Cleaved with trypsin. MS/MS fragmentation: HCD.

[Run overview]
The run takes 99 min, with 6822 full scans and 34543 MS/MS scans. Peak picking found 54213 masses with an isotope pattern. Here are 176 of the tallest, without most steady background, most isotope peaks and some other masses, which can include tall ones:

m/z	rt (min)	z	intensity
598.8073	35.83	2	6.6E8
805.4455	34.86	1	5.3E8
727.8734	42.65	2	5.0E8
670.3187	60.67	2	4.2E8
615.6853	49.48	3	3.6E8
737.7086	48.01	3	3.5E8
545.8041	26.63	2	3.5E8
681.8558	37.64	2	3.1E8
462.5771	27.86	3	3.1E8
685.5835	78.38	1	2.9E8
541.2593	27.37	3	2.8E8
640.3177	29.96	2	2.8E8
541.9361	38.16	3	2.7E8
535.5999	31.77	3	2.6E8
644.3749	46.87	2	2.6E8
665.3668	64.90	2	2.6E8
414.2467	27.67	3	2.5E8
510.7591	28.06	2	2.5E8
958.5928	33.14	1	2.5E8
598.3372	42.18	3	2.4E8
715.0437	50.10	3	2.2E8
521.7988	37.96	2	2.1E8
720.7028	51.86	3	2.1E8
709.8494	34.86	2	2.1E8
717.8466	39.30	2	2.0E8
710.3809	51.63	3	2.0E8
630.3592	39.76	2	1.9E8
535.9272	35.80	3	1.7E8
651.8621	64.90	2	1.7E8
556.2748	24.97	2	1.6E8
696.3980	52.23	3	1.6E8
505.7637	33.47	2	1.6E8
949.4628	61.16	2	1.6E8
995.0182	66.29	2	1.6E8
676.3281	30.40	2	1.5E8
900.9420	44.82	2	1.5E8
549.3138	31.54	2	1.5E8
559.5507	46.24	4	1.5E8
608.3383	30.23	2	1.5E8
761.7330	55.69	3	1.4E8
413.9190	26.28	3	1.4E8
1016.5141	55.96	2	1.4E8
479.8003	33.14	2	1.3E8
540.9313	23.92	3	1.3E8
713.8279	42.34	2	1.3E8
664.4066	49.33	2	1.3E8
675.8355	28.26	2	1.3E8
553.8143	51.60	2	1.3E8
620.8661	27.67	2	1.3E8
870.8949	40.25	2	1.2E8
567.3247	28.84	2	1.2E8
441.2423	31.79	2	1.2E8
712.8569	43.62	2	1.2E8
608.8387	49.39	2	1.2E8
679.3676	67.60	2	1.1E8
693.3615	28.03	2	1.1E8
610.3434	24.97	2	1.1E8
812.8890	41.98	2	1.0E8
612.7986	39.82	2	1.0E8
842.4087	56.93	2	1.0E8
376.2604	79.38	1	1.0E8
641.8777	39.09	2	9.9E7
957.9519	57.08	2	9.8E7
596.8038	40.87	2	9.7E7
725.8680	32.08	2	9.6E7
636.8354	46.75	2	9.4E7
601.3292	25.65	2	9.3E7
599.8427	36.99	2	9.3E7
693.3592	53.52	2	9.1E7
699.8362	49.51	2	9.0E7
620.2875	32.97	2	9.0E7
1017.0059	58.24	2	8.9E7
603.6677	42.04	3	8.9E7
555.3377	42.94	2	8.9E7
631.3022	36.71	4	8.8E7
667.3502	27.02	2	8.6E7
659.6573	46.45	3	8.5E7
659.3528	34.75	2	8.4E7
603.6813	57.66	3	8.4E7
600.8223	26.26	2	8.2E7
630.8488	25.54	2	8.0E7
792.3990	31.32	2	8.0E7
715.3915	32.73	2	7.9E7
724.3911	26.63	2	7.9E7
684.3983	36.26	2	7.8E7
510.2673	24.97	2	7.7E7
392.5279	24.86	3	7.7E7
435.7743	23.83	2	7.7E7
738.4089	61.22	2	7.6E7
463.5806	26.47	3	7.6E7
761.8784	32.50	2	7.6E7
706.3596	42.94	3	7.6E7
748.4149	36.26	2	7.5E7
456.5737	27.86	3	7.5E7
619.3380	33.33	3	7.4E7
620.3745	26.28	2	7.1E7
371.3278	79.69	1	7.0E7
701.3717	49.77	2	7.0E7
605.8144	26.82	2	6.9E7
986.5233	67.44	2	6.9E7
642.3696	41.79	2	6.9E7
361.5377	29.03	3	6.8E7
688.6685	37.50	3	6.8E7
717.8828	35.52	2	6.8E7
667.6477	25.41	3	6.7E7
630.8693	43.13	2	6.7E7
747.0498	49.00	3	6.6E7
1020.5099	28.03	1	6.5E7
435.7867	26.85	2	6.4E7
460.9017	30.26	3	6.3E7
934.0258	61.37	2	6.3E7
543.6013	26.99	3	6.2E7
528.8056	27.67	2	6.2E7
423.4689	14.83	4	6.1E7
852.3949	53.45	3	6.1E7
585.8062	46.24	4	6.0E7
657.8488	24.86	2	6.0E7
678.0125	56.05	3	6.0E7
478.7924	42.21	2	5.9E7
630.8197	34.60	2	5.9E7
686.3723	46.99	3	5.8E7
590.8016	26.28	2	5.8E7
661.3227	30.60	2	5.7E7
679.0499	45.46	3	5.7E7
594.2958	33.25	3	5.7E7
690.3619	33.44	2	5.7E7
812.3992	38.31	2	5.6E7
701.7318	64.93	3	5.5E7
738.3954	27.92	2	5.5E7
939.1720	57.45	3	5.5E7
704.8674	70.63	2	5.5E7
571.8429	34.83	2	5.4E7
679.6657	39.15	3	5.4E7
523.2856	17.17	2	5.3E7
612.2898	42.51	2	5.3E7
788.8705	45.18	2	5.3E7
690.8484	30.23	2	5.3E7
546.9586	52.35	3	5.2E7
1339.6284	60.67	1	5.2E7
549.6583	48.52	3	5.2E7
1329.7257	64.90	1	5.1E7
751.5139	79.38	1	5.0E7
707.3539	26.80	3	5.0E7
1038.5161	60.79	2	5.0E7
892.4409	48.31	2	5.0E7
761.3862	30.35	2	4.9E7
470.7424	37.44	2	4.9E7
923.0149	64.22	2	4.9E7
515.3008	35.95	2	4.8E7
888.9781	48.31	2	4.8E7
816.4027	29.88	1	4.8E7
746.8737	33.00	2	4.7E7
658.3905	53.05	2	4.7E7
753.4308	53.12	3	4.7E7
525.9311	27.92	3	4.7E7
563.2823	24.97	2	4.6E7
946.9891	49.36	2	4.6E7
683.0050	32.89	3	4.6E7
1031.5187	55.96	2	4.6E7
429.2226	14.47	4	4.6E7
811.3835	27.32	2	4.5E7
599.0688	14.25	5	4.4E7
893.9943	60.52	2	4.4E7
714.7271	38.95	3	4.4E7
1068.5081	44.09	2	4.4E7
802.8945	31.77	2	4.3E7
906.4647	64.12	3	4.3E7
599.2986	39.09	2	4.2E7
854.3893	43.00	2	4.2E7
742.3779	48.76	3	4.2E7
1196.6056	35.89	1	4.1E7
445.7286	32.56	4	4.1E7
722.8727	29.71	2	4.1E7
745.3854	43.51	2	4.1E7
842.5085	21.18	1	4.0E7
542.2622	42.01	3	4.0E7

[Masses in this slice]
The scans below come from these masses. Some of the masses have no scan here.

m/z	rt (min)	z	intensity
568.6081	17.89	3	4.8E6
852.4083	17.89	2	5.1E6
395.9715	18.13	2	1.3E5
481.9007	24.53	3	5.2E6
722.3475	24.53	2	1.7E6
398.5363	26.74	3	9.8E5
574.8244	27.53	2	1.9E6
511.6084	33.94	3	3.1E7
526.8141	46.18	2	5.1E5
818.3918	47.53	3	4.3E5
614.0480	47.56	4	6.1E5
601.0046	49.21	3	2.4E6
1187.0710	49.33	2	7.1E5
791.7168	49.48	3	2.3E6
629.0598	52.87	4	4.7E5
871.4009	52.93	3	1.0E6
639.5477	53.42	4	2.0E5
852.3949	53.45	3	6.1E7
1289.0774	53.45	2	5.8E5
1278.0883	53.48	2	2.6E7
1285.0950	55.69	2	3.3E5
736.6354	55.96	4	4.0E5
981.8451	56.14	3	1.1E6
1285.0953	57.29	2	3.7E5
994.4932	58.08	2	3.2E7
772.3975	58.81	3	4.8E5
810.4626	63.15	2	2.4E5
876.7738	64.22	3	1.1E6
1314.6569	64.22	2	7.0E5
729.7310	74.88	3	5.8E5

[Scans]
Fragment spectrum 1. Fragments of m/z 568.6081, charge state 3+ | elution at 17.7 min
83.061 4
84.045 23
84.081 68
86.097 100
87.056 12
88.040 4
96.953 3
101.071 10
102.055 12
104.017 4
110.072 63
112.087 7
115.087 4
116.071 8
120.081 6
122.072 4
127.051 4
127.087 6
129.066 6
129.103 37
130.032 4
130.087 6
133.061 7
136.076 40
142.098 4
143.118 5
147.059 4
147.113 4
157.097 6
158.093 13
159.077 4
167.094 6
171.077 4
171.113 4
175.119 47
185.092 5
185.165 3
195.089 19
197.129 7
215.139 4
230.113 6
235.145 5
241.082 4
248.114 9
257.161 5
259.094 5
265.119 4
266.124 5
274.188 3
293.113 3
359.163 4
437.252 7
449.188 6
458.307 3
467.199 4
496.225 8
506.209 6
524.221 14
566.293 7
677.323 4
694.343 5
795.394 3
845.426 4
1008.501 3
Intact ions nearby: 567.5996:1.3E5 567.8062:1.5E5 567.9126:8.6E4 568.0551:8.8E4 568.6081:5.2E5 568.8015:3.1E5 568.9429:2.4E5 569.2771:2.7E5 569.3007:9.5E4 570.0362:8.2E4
Interpreted peaks:
- 175.119: y1 +R
- 274.188: y2 +V
- 437.252: y3 +Y
- 566.293: y4 +E
- 694.343: y5 +Q
- 795.394: y6 +T
- 195.089: b2 +HG
- 266.124: b3 +A
- 467.199: b6 +SGG
- 524.221: b7 +G
- 158.093: y1-17
- 257.161: y2-17
- 677.323: y5-17
- 248.114: b3-18
- 449.188: b6-18
- 506.209: b7-18
- 167.094: a2
- 496.225: a7
- 129.066: int(GA)
- 143.118: int(GI-28)
- 159.077: int(AS)
- 171.113: int(GI)
- 230.113: int(TQ)
- 265.119: int(EY-28)
- 293.113: int(EY)
- 84.045: Imm-E-18
- 86.097: Imm-L/I
- 87.056: Imm-N
- 101.071: Imm-Q
- 102.055: Imm-E
- 110.072: Imm-H
- 112.087: Imm-R-17
- 136.076: Imm-Y
Peptide call: HGASGGGIGNTTQEYVR
Assignment confidence: 99%

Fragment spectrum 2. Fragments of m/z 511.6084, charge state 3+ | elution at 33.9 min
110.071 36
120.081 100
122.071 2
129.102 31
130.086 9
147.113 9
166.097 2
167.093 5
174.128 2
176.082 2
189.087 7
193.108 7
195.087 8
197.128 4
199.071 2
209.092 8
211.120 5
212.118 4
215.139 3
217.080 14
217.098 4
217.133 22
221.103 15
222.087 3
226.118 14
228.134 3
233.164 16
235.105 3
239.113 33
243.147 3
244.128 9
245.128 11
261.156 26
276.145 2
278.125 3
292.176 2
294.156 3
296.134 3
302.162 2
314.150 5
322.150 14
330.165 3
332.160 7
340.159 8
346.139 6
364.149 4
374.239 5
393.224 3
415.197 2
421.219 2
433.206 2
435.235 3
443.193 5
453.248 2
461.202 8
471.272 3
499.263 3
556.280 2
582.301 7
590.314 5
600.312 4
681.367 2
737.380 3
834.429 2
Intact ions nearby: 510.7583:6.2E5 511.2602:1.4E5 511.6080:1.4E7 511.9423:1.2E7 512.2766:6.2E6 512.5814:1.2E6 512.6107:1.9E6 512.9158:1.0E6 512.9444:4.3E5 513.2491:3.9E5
Interpreted peaks:
- 147.113: y1 +K
- 374.239: y3 +IN
- 590.314: y5 +SE
- 737.380: y6 +F
- 834.429: y7 +P
- 261.156: b2 +FI
- 499.263: b4 +TH
- 600.312: b5 +T
- 129.102: y1-18
- 130.086: y1-17
- 244.128: y2-17
- 243.147: b2-18
- 582.301: b5-18
- 681.367: b6-18
- 233.164: a2
- 471.272: a4
- 189.087: int(SE-28)
- 197.128: int(VP)
- 199.071: int(SE-18)
- 211.120: int(TH-28)
- 215.139: int(IT)
- 217.080: int(SE)
- 217.098: int(FS-18)
- 217.133: int(PF-28)
- 221.103: int(TH-18)
- 228.134: int(IN)
- 235.105: int(FS)
- 239.113: int(TH)
- 245.128: int(PF)
- 314.150: int(PFS-18)
- 322.150: int(THT-18)
- 330.165: int(SEI)
- 332.160: int(PFS)
- 340.159: int(THT)
- 346.139: int(FSE-18)
- 364.149: int(FSE)
- 435.235: int(HTVP)
- 461.202: int(PFSE)
- 110.071: Imm-H
- 120.081: Imm-F
Peptide call: FITHTVPFSEINK
Assignment confidence: 99%

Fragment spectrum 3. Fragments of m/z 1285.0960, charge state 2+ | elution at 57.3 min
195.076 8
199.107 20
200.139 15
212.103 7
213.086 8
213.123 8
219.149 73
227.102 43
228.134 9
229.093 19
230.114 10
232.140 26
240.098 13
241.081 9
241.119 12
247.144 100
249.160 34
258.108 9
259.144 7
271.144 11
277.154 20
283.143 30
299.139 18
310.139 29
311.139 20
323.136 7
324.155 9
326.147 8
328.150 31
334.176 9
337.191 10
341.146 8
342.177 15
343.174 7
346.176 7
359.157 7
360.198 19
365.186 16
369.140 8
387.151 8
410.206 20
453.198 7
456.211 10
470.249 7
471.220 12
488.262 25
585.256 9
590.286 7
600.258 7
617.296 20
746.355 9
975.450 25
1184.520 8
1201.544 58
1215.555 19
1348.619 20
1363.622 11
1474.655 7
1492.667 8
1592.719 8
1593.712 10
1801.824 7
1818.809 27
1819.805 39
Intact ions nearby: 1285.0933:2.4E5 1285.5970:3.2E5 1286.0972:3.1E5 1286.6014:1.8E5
Interpreted peaks:
- 232.140: y2 +GR
- 360.198: y3 +Q
- 488.262: y4 +Q
- 617.296: y5 +E
- 975.450: y8 +TQE
- 1201.544: y10 +PE
- 1348.619: y11 +F
- 1592.719: y13 +TE(me)
- 1818.809: y15 +PE
- 247.144: b2 +VF
- 410.206: b3 +Y
- 343.174: y3-17
- 470.249: y4-18
- 1184.520: y10-17
- 1474.655: y12-17
- 219.149: a2
- 199.107: int(PE-28)
- 212.103: int(NP)
- 227.102: int(PE)
- 228.134: int(LGG)
- 229.093: int(GGN)
- 230.114: int(TQ)
- 240.098: int(QE-18)
- 249.160: int(YL-28)
- 258.108: int(QE)
- 277.154: int(YL)
- 283.143: int(FY-28)
- 310.139: int(PET-18)
- 311.139: int(FY)
- 323.136: int(NPE-18)
- 326.147: int(GGNP)
- 328.150: int(PET)
- 334.176: int(YLG)
- 341.146: int(NPE)
- 342.177: int(LGGN)
- 359.157: int(ETQ)
- 369.140: int(QEE-18)
- 387.151: int(QEE)
- 456.211: int(PETQ)
- 1593.712: y13 isotope
- 1819.805: y15 isotope
Peptide call: VFYLGGNPETE(me)FPETQEEQQGR
Assignment confidence: 85%
Runners-up: something else [15%]

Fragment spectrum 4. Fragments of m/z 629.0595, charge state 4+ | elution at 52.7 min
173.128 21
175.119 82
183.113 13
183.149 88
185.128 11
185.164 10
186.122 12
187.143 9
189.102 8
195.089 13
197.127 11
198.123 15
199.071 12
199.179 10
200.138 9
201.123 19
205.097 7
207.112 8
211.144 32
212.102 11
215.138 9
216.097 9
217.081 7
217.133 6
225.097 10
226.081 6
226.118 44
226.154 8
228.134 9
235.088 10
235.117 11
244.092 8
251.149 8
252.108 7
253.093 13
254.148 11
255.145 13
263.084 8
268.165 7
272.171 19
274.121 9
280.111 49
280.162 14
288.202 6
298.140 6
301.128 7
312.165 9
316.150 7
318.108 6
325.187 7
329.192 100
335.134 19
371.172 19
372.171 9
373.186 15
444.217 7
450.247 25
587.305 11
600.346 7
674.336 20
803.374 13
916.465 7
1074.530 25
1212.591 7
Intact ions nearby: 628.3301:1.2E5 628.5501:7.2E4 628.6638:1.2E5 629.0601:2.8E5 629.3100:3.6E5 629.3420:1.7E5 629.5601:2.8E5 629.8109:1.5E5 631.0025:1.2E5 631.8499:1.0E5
Interpreted peaks:
- 175.119: y1 +R
- 450.247: y4 +GFA
- 587.305: y5 +H
- 674.336: y6 +S
- 803.374: y7 +E
- 916.465: y8 +L
- 1074.530: y10 +GT
- 228.134: b3 +GGI
- 325.187: b4 +P
- 200.138: a3
- 268.165: int(GIP)
- 371.172: int(PIC(cam))
- 373.186: int(FPQ)
Peptide call: GGIPIC(cam)FPQFANHGTLESHGFAR
Assignment confidence: 90%

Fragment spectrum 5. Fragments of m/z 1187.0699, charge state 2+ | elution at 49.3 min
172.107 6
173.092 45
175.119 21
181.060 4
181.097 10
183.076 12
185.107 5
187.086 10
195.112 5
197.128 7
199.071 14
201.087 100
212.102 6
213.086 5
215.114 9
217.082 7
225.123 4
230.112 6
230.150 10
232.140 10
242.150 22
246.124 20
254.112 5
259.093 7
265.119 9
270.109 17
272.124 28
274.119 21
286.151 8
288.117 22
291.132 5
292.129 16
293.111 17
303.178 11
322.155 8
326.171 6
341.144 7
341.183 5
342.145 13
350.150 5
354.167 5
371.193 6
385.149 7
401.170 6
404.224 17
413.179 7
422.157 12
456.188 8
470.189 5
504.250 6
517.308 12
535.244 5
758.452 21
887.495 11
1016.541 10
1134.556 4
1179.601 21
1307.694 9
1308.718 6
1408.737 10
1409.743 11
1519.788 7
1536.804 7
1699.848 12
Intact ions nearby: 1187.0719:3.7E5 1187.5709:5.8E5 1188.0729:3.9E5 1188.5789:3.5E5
Interpreted peaks:
- 175.119: y1 +R
- 232.140: y2 +G
- 303.178: y3 +A
- 404.224: y4 +T
- 517.308: y5 +I
- 758.452: y7 +LQ
- 887.495: y8 +E
- 1016.541: y9 +E
- 1179.601: y10 +Y
- 1307.694: y11 +K
- 1408.737: y12 +T
- 1536.804: y13 +Q
- 201.087: b2 +AE
- 272.124: b3 +A
- 401.170: b4 +E
- 215.114: y2-17
- 286.151: y3-17
- 1519.788: y13-17
- 183.076: b2-18
- 254.112: b3-18
- 470.189: b5-18
- 173.092: a2
- 199.071: int(ES-18)
- 212.102: int(QT-18)
- 217.082: int(ES)
- 230.112: int(QT)
- 230.150: int(TK)
- 242.150: int(LQ)
- 246.124: int(SW-28)
- 259.093: int(EE)
- 265.119: int(YE-28)
- 270.109: int(AES-18)
- 274.119: int(SW)
- 288.117: int(AES)
- 292.129: int(YQ)
- 293.111: int(YE)
- 322.155: int(WY-28)
- 350.150: int(WY)
- 371.193: int(ELQ)
- 422.157: int(YEE)
- 535.244: int(YEEL)
- 1409.743: y12 isotope
Peptide call: AEAESWYQTKYEELQITAGR
Assignment confidence: 99%

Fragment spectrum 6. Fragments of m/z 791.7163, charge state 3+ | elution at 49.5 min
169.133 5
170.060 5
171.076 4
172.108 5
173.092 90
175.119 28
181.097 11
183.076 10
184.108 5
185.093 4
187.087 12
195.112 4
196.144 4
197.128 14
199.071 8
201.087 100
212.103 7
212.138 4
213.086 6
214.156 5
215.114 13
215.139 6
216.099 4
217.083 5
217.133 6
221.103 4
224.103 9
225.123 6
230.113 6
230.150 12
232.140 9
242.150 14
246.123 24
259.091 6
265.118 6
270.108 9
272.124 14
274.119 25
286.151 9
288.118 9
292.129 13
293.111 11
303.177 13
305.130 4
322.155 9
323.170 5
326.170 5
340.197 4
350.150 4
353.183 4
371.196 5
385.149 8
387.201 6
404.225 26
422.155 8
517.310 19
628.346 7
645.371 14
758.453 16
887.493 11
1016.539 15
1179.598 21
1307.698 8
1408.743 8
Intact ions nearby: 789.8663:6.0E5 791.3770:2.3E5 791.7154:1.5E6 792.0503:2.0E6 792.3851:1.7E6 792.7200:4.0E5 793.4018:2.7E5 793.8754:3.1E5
The same neutral mass as scan 5, in a different charge state and at about the same time. Recurring here: scan 5's y4, y5, y7, y8, y9, y10, y11 and y12.
Interpreted peaks:
- 175.119: y1 +R
- 232.140: y2 +G
- 303.177: y3 +A
- 404.225: y4 +T
- 517.310: y5 +I
- 645.371: y6 +Q
- 758.453: y7 +L
- 887.493: y8 +E
- 1016.539: y9 +E
- 1179.598: y10 +Y
- 1307.698: y11 +K
- 1408.743: y12 +T
- 201.087: b2 +AE
- 272.124: b3 +A
- 215.114: y2-17
- 286.151: y3-17
- 387.201: y4-17
- 628.346: y6-17
- 183.076: b2-18
- 173.092: a2
- 197.128: int(IT-18)
- 199.071: int(ES-18)
- 212.103: int(QT-18)
- 212.138: int(TK-18)
- 214.156: int(LQ-28)
- 215.139: int(IT)
- 217.083: int(ES)
- 230.113: int(QT)
- 230.150: int(TK)
- 242.150: int(LQ)
- 246.123: int(SW-28)
- 259.091: int(EE)
- 265.118: int(YE-28)
- 270.108: int(AES-18)
- 274.119: int(SW)
- 288.118: int(AES)
- 292.129: int(YQ)
- 293.111: int(YE)
- 322.155: int(WY-28)
- 350.150: int(WY)
- 422.155: int(YEE)
Peptide call: AEAESWYQTKYEELQITAGR
Assignment confidence: 99%

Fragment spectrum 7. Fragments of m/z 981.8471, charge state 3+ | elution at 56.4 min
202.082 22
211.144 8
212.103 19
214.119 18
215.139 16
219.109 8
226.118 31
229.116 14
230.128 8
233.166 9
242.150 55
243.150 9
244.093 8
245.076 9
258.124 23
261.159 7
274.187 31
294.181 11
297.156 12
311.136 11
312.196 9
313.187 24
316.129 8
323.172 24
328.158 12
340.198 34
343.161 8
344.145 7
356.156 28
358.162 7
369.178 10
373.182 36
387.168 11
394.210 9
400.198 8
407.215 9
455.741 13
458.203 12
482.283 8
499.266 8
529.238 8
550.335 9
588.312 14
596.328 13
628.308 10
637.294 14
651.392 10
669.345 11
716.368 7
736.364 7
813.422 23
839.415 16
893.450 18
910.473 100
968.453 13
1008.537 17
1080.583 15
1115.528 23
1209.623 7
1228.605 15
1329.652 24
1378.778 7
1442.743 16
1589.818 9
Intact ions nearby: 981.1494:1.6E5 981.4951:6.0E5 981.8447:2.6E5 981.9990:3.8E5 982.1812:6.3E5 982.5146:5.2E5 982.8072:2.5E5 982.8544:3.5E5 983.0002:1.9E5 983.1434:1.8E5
Interpreted peaks:
- 274.187: y2 +VR
- 588.312: y5 +ANE
- 716.368: y6 +Q
- 813.422: y7 +P
- 407.215: y7^2+
- 910.473: y8 +P
- 455.741: y8^2+
- 1080.583: y10 +VA
- 1209.623: y11 +E
- 242.150: b3 +AAV
- 313.187: b4 +A
- 499.266: b5 +W
- 628.308: b6 +E
- 893.450: y8-17
- 297.156: int(PQA)
- 323.172: int(PPQ)
- 340.198: int(PNK)
- 343.161: int(NEV)
- 344.145: int(EDV)
- 358.162: int(IED)
- 387.168: int(AWE)
- 394.210: int(APPQ)
- 550.335: int(PNKPL)
- 637.294: int(PPQANE)
- 669.345: int(PLTIED)
Peptide call: AAVAWEPNKPLTIEDVEVAPPQANEVR
Assignment confidence: 90%

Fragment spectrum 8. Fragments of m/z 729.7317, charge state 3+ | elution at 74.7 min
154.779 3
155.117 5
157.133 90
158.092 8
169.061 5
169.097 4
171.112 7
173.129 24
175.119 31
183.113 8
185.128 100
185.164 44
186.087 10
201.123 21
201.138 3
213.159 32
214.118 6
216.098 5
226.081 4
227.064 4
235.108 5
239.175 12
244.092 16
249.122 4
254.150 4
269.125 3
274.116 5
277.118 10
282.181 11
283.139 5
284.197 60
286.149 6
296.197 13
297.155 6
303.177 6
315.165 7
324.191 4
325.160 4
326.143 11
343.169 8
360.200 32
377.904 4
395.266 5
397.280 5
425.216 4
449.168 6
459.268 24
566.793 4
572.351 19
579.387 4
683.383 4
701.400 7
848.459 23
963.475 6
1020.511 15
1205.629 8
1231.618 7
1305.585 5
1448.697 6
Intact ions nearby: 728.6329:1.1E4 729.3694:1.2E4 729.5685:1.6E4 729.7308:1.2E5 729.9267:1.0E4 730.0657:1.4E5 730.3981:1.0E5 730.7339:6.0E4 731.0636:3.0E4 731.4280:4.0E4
Interpreted peaks: no assignments
Peptide call: no reliable match

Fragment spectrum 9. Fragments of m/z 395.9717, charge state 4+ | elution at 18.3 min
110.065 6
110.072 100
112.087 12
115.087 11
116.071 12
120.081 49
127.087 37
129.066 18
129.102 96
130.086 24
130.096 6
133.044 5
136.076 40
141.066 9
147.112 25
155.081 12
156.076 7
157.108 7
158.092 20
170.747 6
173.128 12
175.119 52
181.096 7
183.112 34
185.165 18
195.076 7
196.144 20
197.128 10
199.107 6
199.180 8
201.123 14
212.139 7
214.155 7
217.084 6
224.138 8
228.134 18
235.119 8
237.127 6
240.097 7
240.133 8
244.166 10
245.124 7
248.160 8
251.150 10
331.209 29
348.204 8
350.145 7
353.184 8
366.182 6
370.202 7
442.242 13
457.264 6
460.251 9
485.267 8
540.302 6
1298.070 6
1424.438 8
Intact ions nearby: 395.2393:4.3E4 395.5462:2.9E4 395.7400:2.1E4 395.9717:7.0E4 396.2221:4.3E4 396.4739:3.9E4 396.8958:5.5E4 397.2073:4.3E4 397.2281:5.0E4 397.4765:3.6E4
Interpreted peaks: no assignments
Peptide call: no reliable match

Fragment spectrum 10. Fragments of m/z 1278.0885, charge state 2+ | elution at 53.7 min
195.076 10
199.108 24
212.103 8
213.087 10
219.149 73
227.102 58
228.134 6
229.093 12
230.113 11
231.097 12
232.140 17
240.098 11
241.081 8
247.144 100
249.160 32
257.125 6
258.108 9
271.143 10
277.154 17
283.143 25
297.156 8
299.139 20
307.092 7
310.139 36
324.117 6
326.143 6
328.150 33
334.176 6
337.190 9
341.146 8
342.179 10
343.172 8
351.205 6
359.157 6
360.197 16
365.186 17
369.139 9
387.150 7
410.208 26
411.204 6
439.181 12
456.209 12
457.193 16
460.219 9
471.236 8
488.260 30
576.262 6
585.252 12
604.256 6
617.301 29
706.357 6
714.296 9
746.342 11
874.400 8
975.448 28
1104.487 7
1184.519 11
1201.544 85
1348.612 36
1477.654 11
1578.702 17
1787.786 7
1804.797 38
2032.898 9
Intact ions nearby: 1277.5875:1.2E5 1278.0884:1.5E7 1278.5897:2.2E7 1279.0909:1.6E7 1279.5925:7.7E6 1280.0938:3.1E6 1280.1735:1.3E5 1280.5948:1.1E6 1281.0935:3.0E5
Relative to scan 3, the neutral mass is about 14.01 Da lighter. The peaks in common include scan 3's b3, y2, y3, y4, y5, y8, y10 and y11. Shifted by that mass: that scan's y13 to 1578.702, y15 to 1804.797.
Interpreted peaks:
- 232.140: y2 +GR
- 360.197: y3 +Q
- 488.260: y4 +Q
- 617.301: y5 +E
- 746.342: y6 +E
- 874.400: y7 +Q
- 975.448: y8 +T
- 1104.487: y9 +E
- 1201.544: y10 +P
- 1348.612: y11 +F
- 1477.654: y12 +E
- 1578.702: y13 +T
- 1804.797: y15 +PE
- 2032.898: y18 +GGN
- 247.144: b2 +VF
- 410.208: b3 +Y
- 343.172: y3-17
- 1184.519: y10-17
- 1787.786: y15-17
- 219.149: a2
- 199.108: int(PE-28)
- 212.103: int(NP)
- 213.087: int(ET-18)
- 227.102: int(PE)
- 228.134: int(LGG)
- 229.093: int(GGN)
- 230.113: int(TQ)
- 231.097: int(ET)
- 240.098: int(QE-18)
- 249.160: int(YL-28)
- 257.125: int(QQ)
- 258.108: int(QE)
- 277.154: int(YL)
- 310.139: int(PET-18)
- 328.150: int(PET)
- 334.176: int(YLG)
- 341.146: int(NPE)
- 342.179: int(LGGN)
- 359.157: int(ETQ)
- 369.139: int(QEE-18)
- 387.150: int(QEE)
- 456.209: int(PETQ)
- 457.193: int(PETE)
- 585.252: int(PETQE)
- 714.296: int(PETQEE)
Peptide call: VFYLGGNPETEFPETQEEQQGR
Assignment confidence: 99%

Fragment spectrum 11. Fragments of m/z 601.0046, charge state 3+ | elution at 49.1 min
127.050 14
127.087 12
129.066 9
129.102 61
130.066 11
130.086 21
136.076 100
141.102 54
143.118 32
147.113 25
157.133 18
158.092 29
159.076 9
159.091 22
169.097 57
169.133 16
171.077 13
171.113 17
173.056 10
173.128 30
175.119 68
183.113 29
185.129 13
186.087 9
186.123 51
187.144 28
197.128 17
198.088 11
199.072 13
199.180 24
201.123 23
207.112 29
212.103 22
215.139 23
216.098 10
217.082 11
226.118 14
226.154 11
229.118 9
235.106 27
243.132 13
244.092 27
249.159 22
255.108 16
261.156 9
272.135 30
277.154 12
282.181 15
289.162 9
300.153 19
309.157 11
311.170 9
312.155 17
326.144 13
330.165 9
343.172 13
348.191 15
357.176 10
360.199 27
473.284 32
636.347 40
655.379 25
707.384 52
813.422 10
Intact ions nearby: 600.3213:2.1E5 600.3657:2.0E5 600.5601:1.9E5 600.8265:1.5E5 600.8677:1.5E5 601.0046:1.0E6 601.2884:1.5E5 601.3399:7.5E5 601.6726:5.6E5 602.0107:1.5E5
Interpreted peaks: no assignments
Peptide call: not identified

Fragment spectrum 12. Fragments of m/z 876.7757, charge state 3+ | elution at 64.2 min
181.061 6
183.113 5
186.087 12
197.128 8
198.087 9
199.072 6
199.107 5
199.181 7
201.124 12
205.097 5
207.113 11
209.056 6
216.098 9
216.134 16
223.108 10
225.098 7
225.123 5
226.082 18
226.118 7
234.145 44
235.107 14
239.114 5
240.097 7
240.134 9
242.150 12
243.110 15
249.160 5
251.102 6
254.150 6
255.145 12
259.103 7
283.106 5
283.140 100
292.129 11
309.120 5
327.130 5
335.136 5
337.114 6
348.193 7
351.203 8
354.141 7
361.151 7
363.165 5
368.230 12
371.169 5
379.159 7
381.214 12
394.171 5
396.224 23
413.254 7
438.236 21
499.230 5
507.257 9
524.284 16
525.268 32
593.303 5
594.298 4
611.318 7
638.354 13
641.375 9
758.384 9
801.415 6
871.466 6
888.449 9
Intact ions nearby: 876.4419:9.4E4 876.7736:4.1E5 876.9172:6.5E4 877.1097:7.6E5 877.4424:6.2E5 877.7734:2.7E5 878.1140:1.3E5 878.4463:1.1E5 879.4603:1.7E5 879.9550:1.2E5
Interpreted peaks:
- 234.145: y2 +SK
- 381.214: y3 +F
- 438.236: y4 +G
- 525.268: y5 +S
- 638.354: y6 +L
- 801.415: y7 +Y
- 888.449: y8 +S
- 283.140: b3 +PGQ
- 396.224: b4 +L
- 524.284: b5 +Q
- 611.318: b6 +S
- 758.384: b7 +F
- 871.466: b8 +L
- 216.134: y2-18
- 507.257: b5-17
- 593.303: b6-18
- 255.145: a3
- 368.230: a4
- 183.113: int(LS-18)
- 186.087: int(GQ)
- 198.087: int(QS-18)
- 201.124: int(LS)
- 205.097: int(GF)
- 207.113: int(SF-28)
- 216.098: int(QS)
- 223.108: int(SY-28)
- 235.107: int(SF)
- 242.150: int(QL)
- 243.110: int(NQ)
- 251.102: int(SY)
- 259.103: int(SGN)
- 292.129: int(SGF)
- 348.193: int(SFL)
- 361.151: int(QSY-18)
- 363.165: int(QSF)
- 371.169: int(QNQ)
- 379.159: int(QSY)
- 499.230: int(QNQQ)
Peptide call: PGQLQSFLLSGNQNQQSYLSGFSK
Assignment confidence: 99%

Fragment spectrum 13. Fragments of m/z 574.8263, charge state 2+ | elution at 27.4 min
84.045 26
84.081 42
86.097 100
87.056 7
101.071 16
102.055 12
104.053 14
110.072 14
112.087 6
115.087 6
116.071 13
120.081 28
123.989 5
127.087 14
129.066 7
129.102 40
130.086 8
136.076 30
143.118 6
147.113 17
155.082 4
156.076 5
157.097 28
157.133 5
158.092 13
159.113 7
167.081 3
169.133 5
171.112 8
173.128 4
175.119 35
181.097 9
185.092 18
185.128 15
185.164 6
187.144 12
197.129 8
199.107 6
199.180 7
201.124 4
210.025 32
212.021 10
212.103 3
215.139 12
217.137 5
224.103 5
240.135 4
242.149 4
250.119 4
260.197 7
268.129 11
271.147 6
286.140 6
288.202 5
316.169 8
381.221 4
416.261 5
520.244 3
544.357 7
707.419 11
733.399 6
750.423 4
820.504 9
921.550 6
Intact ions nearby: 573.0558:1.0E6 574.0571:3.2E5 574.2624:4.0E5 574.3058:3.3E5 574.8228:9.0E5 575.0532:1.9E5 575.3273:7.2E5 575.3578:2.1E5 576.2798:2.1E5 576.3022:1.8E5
Interpreted peaks:
- 175.119: y1 +R
- 288.202: y2 +L
- 416.261: y3 +Q
- 750.423: y5 +YK(carb)
- 185.092: b2 +SP
- 286.140: b3 +T
- 158.092: y1-17
- 167.081: b2-18
- 268.129: b3-18
- 157.097: a2
- 84.045: Imm-Q-17
- 86.097: Imm-L/I
- 101.071: Imm-Q
- 112.087: Imm-R-17
- 136.076: Imm-Y
Peptide call: SPTLYK(carb)QLR
Assignment confidence: 20%
Runners-up: (carb)-SPTLYKQLR [15%]; something else [65%]
The site of the modification is ambiguous.

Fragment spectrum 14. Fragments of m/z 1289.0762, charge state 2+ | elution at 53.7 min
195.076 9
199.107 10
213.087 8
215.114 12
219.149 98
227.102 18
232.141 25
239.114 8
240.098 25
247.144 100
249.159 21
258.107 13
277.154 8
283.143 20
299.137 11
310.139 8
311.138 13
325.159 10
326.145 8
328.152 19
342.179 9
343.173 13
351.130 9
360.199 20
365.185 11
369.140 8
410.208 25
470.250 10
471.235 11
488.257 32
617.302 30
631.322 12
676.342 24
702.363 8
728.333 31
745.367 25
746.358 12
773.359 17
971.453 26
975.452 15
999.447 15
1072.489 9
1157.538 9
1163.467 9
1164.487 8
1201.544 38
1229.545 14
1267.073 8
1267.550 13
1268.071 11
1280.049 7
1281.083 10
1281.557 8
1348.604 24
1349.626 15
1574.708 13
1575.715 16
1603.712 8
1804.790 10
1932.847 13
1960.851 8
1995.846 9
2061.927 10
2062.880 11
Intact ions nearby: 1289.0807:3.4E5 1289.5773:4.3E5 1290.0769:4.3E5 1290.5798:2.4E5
Interpreted peaks: no assignments
Peptide call: unassigned

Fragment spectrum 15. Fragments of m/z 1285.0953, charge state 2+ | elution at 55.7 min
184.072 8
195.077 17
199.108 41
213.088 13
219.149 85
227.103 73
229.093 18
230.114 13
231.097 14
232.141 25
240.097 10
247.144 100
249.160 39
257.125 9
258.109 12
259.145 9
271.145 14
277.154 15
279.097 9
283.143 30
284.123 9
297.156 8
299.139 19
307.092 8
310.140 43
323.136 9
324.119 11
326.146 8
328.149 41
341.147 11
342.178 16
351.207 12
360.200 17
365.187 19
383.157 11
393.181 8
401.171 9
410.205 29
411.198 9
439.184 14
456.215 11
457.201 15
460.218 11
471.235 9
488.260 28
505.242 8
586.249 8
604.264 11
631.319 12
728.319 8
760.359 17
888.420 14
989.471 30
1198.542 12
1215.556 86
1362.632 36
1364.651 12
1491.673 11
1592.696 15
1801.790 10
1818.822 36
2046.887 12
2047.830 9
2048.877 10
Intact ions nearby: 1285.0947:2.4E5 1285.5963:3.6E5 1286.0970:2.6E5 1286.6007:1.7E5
Same precursor as scan 3, but 2 min earlier. A modification may sit on another residue here, which would move the fragments between the two sites. The peaks in common include scan 3's b2, b3, y2, y3, y4, y13 and y15.
Interpreted peaks:
- 232.141: y2 +GR
- 360.200: y3 +Q
- 488.260: y4 +Q
- 631.319: y5 +E(me)
- 760.359: y6 +E
- 888.420: y7 +Q
- 989.471: y8 +T
- 1215.556: y10 +PE
- 1362.632: y11 +F
- 1491.673: y12 +E
- 1592.696: y13 +T
- 1818.822: y15 +PE
- 2046.887: y18 +GGN
- 247.144: b2 +VF
- 410.205: b3 +Y
- 471.235: y4-17
- 1198.542: y10-17
- 1801.790: y15-17
- 219.149: a2
- 199.108: int(PE-28)
- 213.088: int(ET-18)
- 227.103: int(PE)
- 229.093: int(GGN)
- 230.114: int(TQ)
- 231.097: int(ET)
- 240.097: int(QE-18)
- 249.160: int(YL-28)
- 257.125: int(QQ)
- 258.109: int(QE)
- 277.154: int(YL)
- 310.140: int(PET-18)
- 323.136: int(NPE-18)
- 326.146: int(GGNP)
- 328.149: int(PET)
- 341.147: int(NPE)
- 342.178: int(LGGN)
- 604.264: int(PETEF)
Peptide call: VFYLGGNPETEFPETQEE(me)QQGR
Assignment confidence: 90%

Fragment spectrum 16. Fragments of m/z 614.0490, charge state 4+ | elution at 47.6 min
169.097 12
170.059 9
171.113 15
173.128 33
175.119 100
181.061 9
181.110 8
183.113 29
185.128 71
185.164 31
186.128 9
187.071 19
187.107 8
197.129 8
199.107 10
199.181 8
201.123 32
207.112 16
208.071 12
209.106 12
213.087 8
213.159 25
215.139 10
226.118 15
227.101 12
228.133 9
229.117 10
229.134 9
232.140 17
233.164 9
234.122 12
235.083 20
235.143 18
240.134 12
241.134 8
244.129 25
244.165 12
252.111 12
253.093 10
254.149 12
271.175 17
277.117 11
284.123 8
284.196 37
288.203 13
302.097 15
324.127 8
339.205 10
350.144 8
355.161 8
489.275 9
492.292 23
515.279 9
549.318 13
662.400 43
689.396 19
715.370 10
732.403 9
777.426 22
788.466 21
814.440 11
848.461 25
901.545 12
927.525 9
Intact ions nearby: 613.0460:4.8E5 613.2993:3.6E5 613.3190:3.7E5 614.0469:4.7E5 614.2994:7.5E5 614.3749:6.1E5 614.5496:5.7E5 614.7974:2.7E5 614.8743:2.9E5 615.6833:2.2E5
Interpreted peaks:
- 175.119: y1 +R
- 288.203: y2 +I
- 492.292: y4 +GF
- 662.400: y6 +AV
- 777.426: y7 +D
- 848.461: y8 +A
- 244.129: b2 +KD
- 515.279: b5 +IAS
- 271.175: y2-17
- 226.118: b2-18
- 227.101: b2-17
- 339.205: b3-18
- 228.133: int(AVG)
- 302.097: int(EDG)
Peptide call: KDIASFEDGEVYNHADAVGFIR
Assignment confidence: 90%

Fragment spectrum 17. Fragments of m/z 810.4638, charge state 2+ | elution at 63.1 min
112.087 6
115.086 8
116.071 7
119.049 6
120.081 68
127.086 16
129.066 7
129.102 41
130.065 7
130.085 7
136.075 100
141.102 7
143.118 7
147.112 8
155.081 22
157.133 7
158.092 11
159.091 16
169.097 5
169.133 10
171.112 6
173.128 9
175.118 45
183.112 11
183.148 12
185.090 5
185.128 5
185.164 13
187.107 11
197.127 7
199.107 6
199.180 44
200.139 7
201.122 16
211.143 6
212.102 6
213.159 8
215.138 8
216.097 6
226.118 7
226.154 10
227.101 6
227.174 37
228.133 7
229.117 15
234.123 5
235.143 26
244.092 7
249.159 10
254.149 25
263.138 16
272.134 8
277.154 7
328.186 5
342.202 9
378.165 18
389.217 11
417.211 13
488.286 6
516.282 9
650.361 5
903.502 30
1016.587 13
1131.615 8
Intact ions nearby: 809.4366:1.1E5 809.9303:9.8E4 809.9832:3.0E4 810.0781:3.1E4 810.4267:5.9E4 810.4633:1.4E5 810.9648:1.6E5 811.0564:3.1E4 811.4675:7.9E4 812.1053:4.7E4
Interpreted peaks:
- 175.118: y1 +R
- 650.361: y5
- 903.502: y8 +PGV
- 1016.587: y9 +L
- 1131.615: y10 +D
- 227.174: b2 +IL
- 158.092: y1-17
- 272.134: y2-17
- 199.180: a2
- 254.149: int(PGV)
- 328.186: int(VDL)
- 378.165: int(YVD)
- 417.211: int(PGVY)
- 516.282: int(PGVYV)
- 112.087: Imm-R-17
- 136.075: Imm-Y
Peptide call: ILYVDLPGVYVVNR
Assignment confidence: 90%

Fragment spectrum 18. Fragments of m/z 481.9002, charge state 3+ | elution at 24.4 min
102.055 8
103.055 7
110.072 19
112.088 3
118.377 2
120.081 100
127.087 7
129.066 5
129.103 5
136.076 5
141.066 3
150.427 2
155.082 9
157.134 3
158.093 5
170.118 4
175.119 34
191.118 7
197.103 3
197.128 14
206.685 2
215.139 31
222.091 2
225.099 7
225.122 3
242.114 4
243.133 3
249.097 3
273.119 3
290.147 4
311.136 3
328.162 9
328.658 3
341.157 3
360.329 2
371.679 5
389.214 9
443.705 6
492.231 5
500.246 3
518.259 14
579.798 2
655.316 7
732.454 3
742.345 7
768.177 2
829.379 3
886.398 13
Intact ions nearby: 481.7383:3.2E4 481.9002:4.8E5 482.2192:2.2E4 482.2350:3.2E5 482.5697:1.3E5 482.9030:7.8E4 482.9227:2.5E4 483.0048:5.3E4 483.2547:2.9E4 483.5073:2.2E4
Interpreted peaks:
- 175.119: y1 +R
- 290.147: y2 +D
- 389.214: y3 +V
- 518.259: y4 +E
- 655.316: y5 +H
- 328.162: y5^2+
- 742.345: y6 +S
- 371.679: y6^2+
- 829.379: y7 +S
- 886.398: y8 +G
- 443.705: y8^2+
- 492.231: y9^2+ +P
- 243.133: b2 +EL
- 158.093: y1-17
- 273.119: y2-17
- 500.246: y4-18
- 225.122: b2-18
- 102.055: a1
- 215.139: a2
- 127.087: int(PG-28)
- 155.082: int(PG)
- 197.103: int(SH-28)
- 225.099: int(SH)
- 242.114: int(PGS)
- 110.072: Imm-H
- 112.088: Imm-R-17
- 120.081: Imm-F
Peptide call: ELAFPGSSHEVDR
Assignment confidence: 99%

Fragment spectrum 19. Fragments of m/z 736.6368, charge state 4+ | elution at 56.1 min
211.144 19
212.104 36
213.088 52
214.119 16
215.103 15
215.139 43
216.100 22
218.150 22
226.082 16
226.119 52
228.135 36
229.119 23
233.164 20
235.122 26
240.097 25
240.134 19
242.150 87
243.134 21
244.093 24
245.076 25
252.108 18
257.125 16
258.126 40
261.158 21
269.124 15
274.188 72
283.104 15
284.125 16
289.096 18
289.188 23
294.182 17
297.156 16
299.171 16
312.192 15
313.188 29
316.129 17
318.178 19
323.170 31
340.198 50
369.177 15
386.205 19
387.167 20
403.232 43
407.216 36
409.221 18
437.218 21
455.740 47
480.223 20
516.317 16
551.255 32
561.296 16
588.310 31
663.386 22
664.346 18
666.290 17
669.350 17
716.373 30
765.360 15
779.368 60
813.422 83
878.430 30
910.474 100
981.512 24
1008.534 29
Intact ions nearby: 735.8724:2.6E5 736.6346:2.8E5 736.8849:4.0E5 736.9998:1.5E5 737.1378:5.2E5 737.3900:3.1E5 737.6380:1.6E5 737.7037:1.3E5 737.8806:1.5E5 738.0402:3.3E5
The same neutral mass as scan 7, at another charge and at about the same time. Shared peaks include that scan's b4, y2, y5, y6, y7, y7^2+, y8 and y8^2+.
Interpreted peaks:
- 274.188: y2 +VR
- 403.232: y3 +E
- 588.310: y5 +AN
- 716.373: y6 +Q
- 813.422: y7 +P
- 407.216: y7^2+
- 910.474: y8 +P
- 455.740: y8^2+
- 981.512: y9 +A
- 242.150: b3 +AAV
- 313.188: b4 +A
- 386.205: y3-17
- 1008.534: b19-18^2+
- 294.182: int(PLT-18)
- 297.156: int(PQA)
- 312.192: int(PLT)
- 323.170: int(PPQ)
- 340.198: int(PNK)
- 387.167: int(AWE)
- 669.350: int(PLTIED)
Peptide call: AAVAWEPNKPLTIEDVEVAPPQANEVR
Assignment confidence: 90%

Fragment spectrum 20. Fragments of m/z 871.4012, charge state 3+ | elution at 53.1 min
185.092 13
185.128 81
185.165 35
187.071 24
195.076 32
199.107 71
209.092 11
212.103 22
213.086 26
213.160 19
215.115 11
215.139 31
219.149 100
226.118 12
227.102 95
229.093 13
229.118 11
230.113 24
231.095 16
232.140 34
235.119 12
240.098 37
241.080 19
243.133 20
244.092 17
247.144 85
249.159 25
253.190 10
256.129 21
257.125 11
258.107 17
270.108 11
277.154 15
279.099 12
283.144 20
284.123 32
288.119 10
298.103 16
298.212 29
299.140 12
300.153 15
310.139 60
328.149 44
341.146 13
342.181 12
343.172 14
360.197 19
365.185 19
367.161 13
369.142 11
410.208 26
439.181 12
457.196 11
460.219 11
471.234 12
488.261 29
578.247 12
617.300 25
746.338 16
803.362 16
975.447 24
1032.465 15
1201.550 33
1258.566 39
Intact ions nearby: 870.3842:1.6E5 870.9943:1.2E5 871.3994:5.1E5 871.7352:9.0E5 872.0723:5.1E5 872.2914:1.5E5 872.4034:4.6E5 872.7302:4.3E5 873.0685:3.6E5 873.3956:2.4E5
Interpreted peaks:
- 232.140: y2 +GR
- 360.197: y3 +Q
- 488.261: y4 +Q
- 617.300: y5 +E
- 803.362: y6 +E(cam)
- 1032.465: y8 +TQ
- 1258.566: y10 +PE
- 247.144: b2 +VF
- 410.208: b3 +Y
- 215.115: y2-17
- 343.172: y3-17
- 471.234: y4-17
- 219.149: a2
- 229.093: int(GGN)
- 310.139: int(PET-18)
- 328.149: int(PET)
- 341.146: int(NPE)
- 457.196: int(PETE)
Peptide call: VFYLGGNPETEFPETQE(cam)EQQGR
Assignment confidence: 20%
Runners-up: VFYLGGNPETEFPE(cam)TQEEQQGR [15%]; something else [65%]
The site of the modification is ambiguous.

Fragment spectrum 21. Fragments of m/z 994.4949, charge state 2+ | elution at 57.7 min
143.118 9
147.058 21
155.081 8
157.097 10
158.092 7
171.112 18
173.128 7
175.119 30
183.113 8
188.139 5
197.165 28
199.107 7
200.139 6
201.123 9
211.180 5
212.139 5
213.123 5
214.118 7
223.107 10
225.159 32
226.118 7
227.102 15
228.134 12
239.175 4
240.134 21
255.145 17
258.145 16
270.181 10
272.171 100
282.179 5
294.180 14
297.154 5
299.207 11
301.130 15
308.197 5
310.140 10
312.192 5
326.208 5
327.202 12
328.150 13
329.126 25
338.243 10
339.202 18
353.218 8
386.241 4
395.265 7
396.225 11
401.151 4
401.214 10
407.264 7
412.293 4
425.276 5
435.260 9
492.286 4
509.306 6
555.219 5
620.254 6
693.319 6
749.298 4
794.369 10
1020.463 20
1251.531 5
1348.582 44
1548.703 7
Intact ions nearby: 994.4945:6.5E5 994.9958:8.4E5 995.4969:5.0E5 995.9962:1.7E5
Interpreted peaks:
- 175.119: y1 +R
- 272.171: y2 +P
- 401.214: y3 +E
- 693.319: y5 +YE
- 794.369: y6 +T
- 1020.463: y8 +PE
- 1251.531: y10 +GC(pam)
- 1348.582: y11 +P
- 1548.703: y13 +SL
- 157.097: b2 +GV
- 270.181: b3 +L
- 327.202: b4 +G
- 158.092: y1-17
- 255.145: y2-17
- 509.306: b6-18
- 299.207: a4
- 240.134: int(GLS-18)
- 258.145: int(GLS)
- 310.140: int(PET-18)
- 328.150: int(PET)
- 329.126: int(PGC(pam))
- 401.151: int(C(pam)PE)
- 555.219: int(PGC(pam)PE)
- 620.254: int(PETYE)
- 749.298: int(PETYEE)
Peptide call: GVLGLSLPGC(pam)PETYEEPR
Assignment confidence: 75%
Runners-up: something else [25%]

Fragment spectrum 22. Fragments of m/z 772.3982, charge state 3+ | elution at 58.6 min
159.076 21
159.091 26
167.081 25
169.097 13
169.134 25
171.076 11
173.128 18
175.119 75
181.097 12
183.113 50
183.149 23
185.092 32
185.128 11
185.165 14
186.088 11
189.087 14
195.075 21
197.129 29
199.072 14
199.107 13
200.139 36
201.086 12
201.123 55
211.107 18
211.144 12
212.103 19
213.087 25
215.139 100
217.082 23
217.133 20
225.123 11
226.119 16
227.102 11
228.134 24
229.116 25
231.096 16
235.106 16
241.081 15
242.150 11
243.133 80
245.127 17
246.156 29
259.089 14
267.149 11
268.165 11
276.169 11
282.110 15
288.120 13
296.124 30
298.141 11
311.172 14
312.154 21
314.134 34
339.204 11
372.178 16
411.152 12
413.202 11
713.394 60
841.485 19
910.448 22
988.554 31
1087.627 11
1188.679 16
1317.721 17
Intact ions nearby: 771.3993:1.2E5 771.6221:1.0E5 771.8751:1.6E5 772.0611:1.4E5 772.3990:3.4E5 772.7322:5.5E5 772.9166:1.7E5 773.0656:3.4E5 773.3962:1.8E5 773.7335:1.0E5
Interpreted peaks:
- 175.119: y1 +R
- 246.156: y2 +A
- 713.394: y7
- 841.485: y8 +K
- 988.554: y9 +F
- 1087.627: y10 +V
- 1188.679: y11 +T
- 1317.721: y12 +E
- 243.133: b2 +LE
- 372.178: b3 +E
- 225.123: b2-18
- 215.139: a2
- 242.150: int(LGA)
- 268.165: int(PLG)
- 296.124: int(PSE-18)
- 312.154: int(VDP)
- 314.134: int(PSE)
- 339.204: int(PLGA)
- 413.202: int(PSEV)
Peptide call: LEEVDPSEVETVFKPLGAEAR
Assignment confidence: 99%

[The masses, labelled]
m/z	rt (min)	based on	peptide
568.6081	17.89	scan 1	HGASGGGIGNTTQEYVR
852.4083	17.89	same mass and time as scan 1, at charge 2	HGASGGGIGNTTQEYVR
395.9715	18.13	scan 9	unassigned
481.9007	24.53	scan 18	ELAFPGSSHEVDR
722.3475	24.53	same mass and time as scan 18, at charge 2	ELAFPGSSHEVDR
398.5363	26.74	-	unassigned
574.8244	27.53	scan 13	SPTLYK(carb)QLR (only a guess)
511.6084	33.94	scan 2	FITHTVPFSEINK
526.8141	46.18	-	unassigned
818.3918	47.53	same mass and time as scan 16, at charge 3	KDIASFEDGEVYNHADAVGFIR
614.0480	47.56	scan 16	KDIASFEDGEVYNHADAVGFIR
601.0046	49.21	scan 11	unassigned
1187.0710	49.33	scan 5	AEAESWYQTKYEELQITAGR
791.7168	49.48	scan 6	AEAESWYQTKYEELQITAGR
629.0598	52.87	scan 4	GGIPIC(cam)FPQFANHGTLESHGFAR
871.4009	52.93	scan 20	VFYLGGNPETEFPETQE(cam)EQQGR (only a guess)
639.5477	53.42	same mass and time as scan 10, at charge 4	VFYLGGNPETEFPETQEEQQGR
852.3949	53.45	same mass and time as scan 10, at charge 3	VFYLGGNPETEFPETQEEQQGR
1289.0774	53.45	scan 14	unassigned
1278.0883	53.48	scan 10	VFYLGGNPETEFPETQEEQQGR
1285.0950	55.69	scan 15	VFYLGGNPETEFPETQEE(me)QQGR
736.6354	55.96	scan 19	AAVAWEPNKPLTIEDVEVAPPQANEVR
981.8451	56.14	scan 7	AAVAWEPNKPLTIEDVEVAPPQANEVR
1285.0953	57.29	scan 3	VFYLGGNPETE(me)FPETQEEQQGR
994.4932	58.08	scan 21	GVLGLSLPGC(pam)PETYEEPR (uncertain)
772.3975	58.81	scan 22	LEEVDPSEVETVFKPLGAEAR
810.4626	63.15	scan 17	ILYVDLPGVYVVNR
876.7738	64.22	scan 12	PGQLQSFLLSGNQNQQSYLSGFSK
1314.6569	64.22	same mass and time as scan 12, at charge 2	PGQLQSFLLSGNQNQQSYLSGFSK
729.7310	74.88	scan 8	unassigned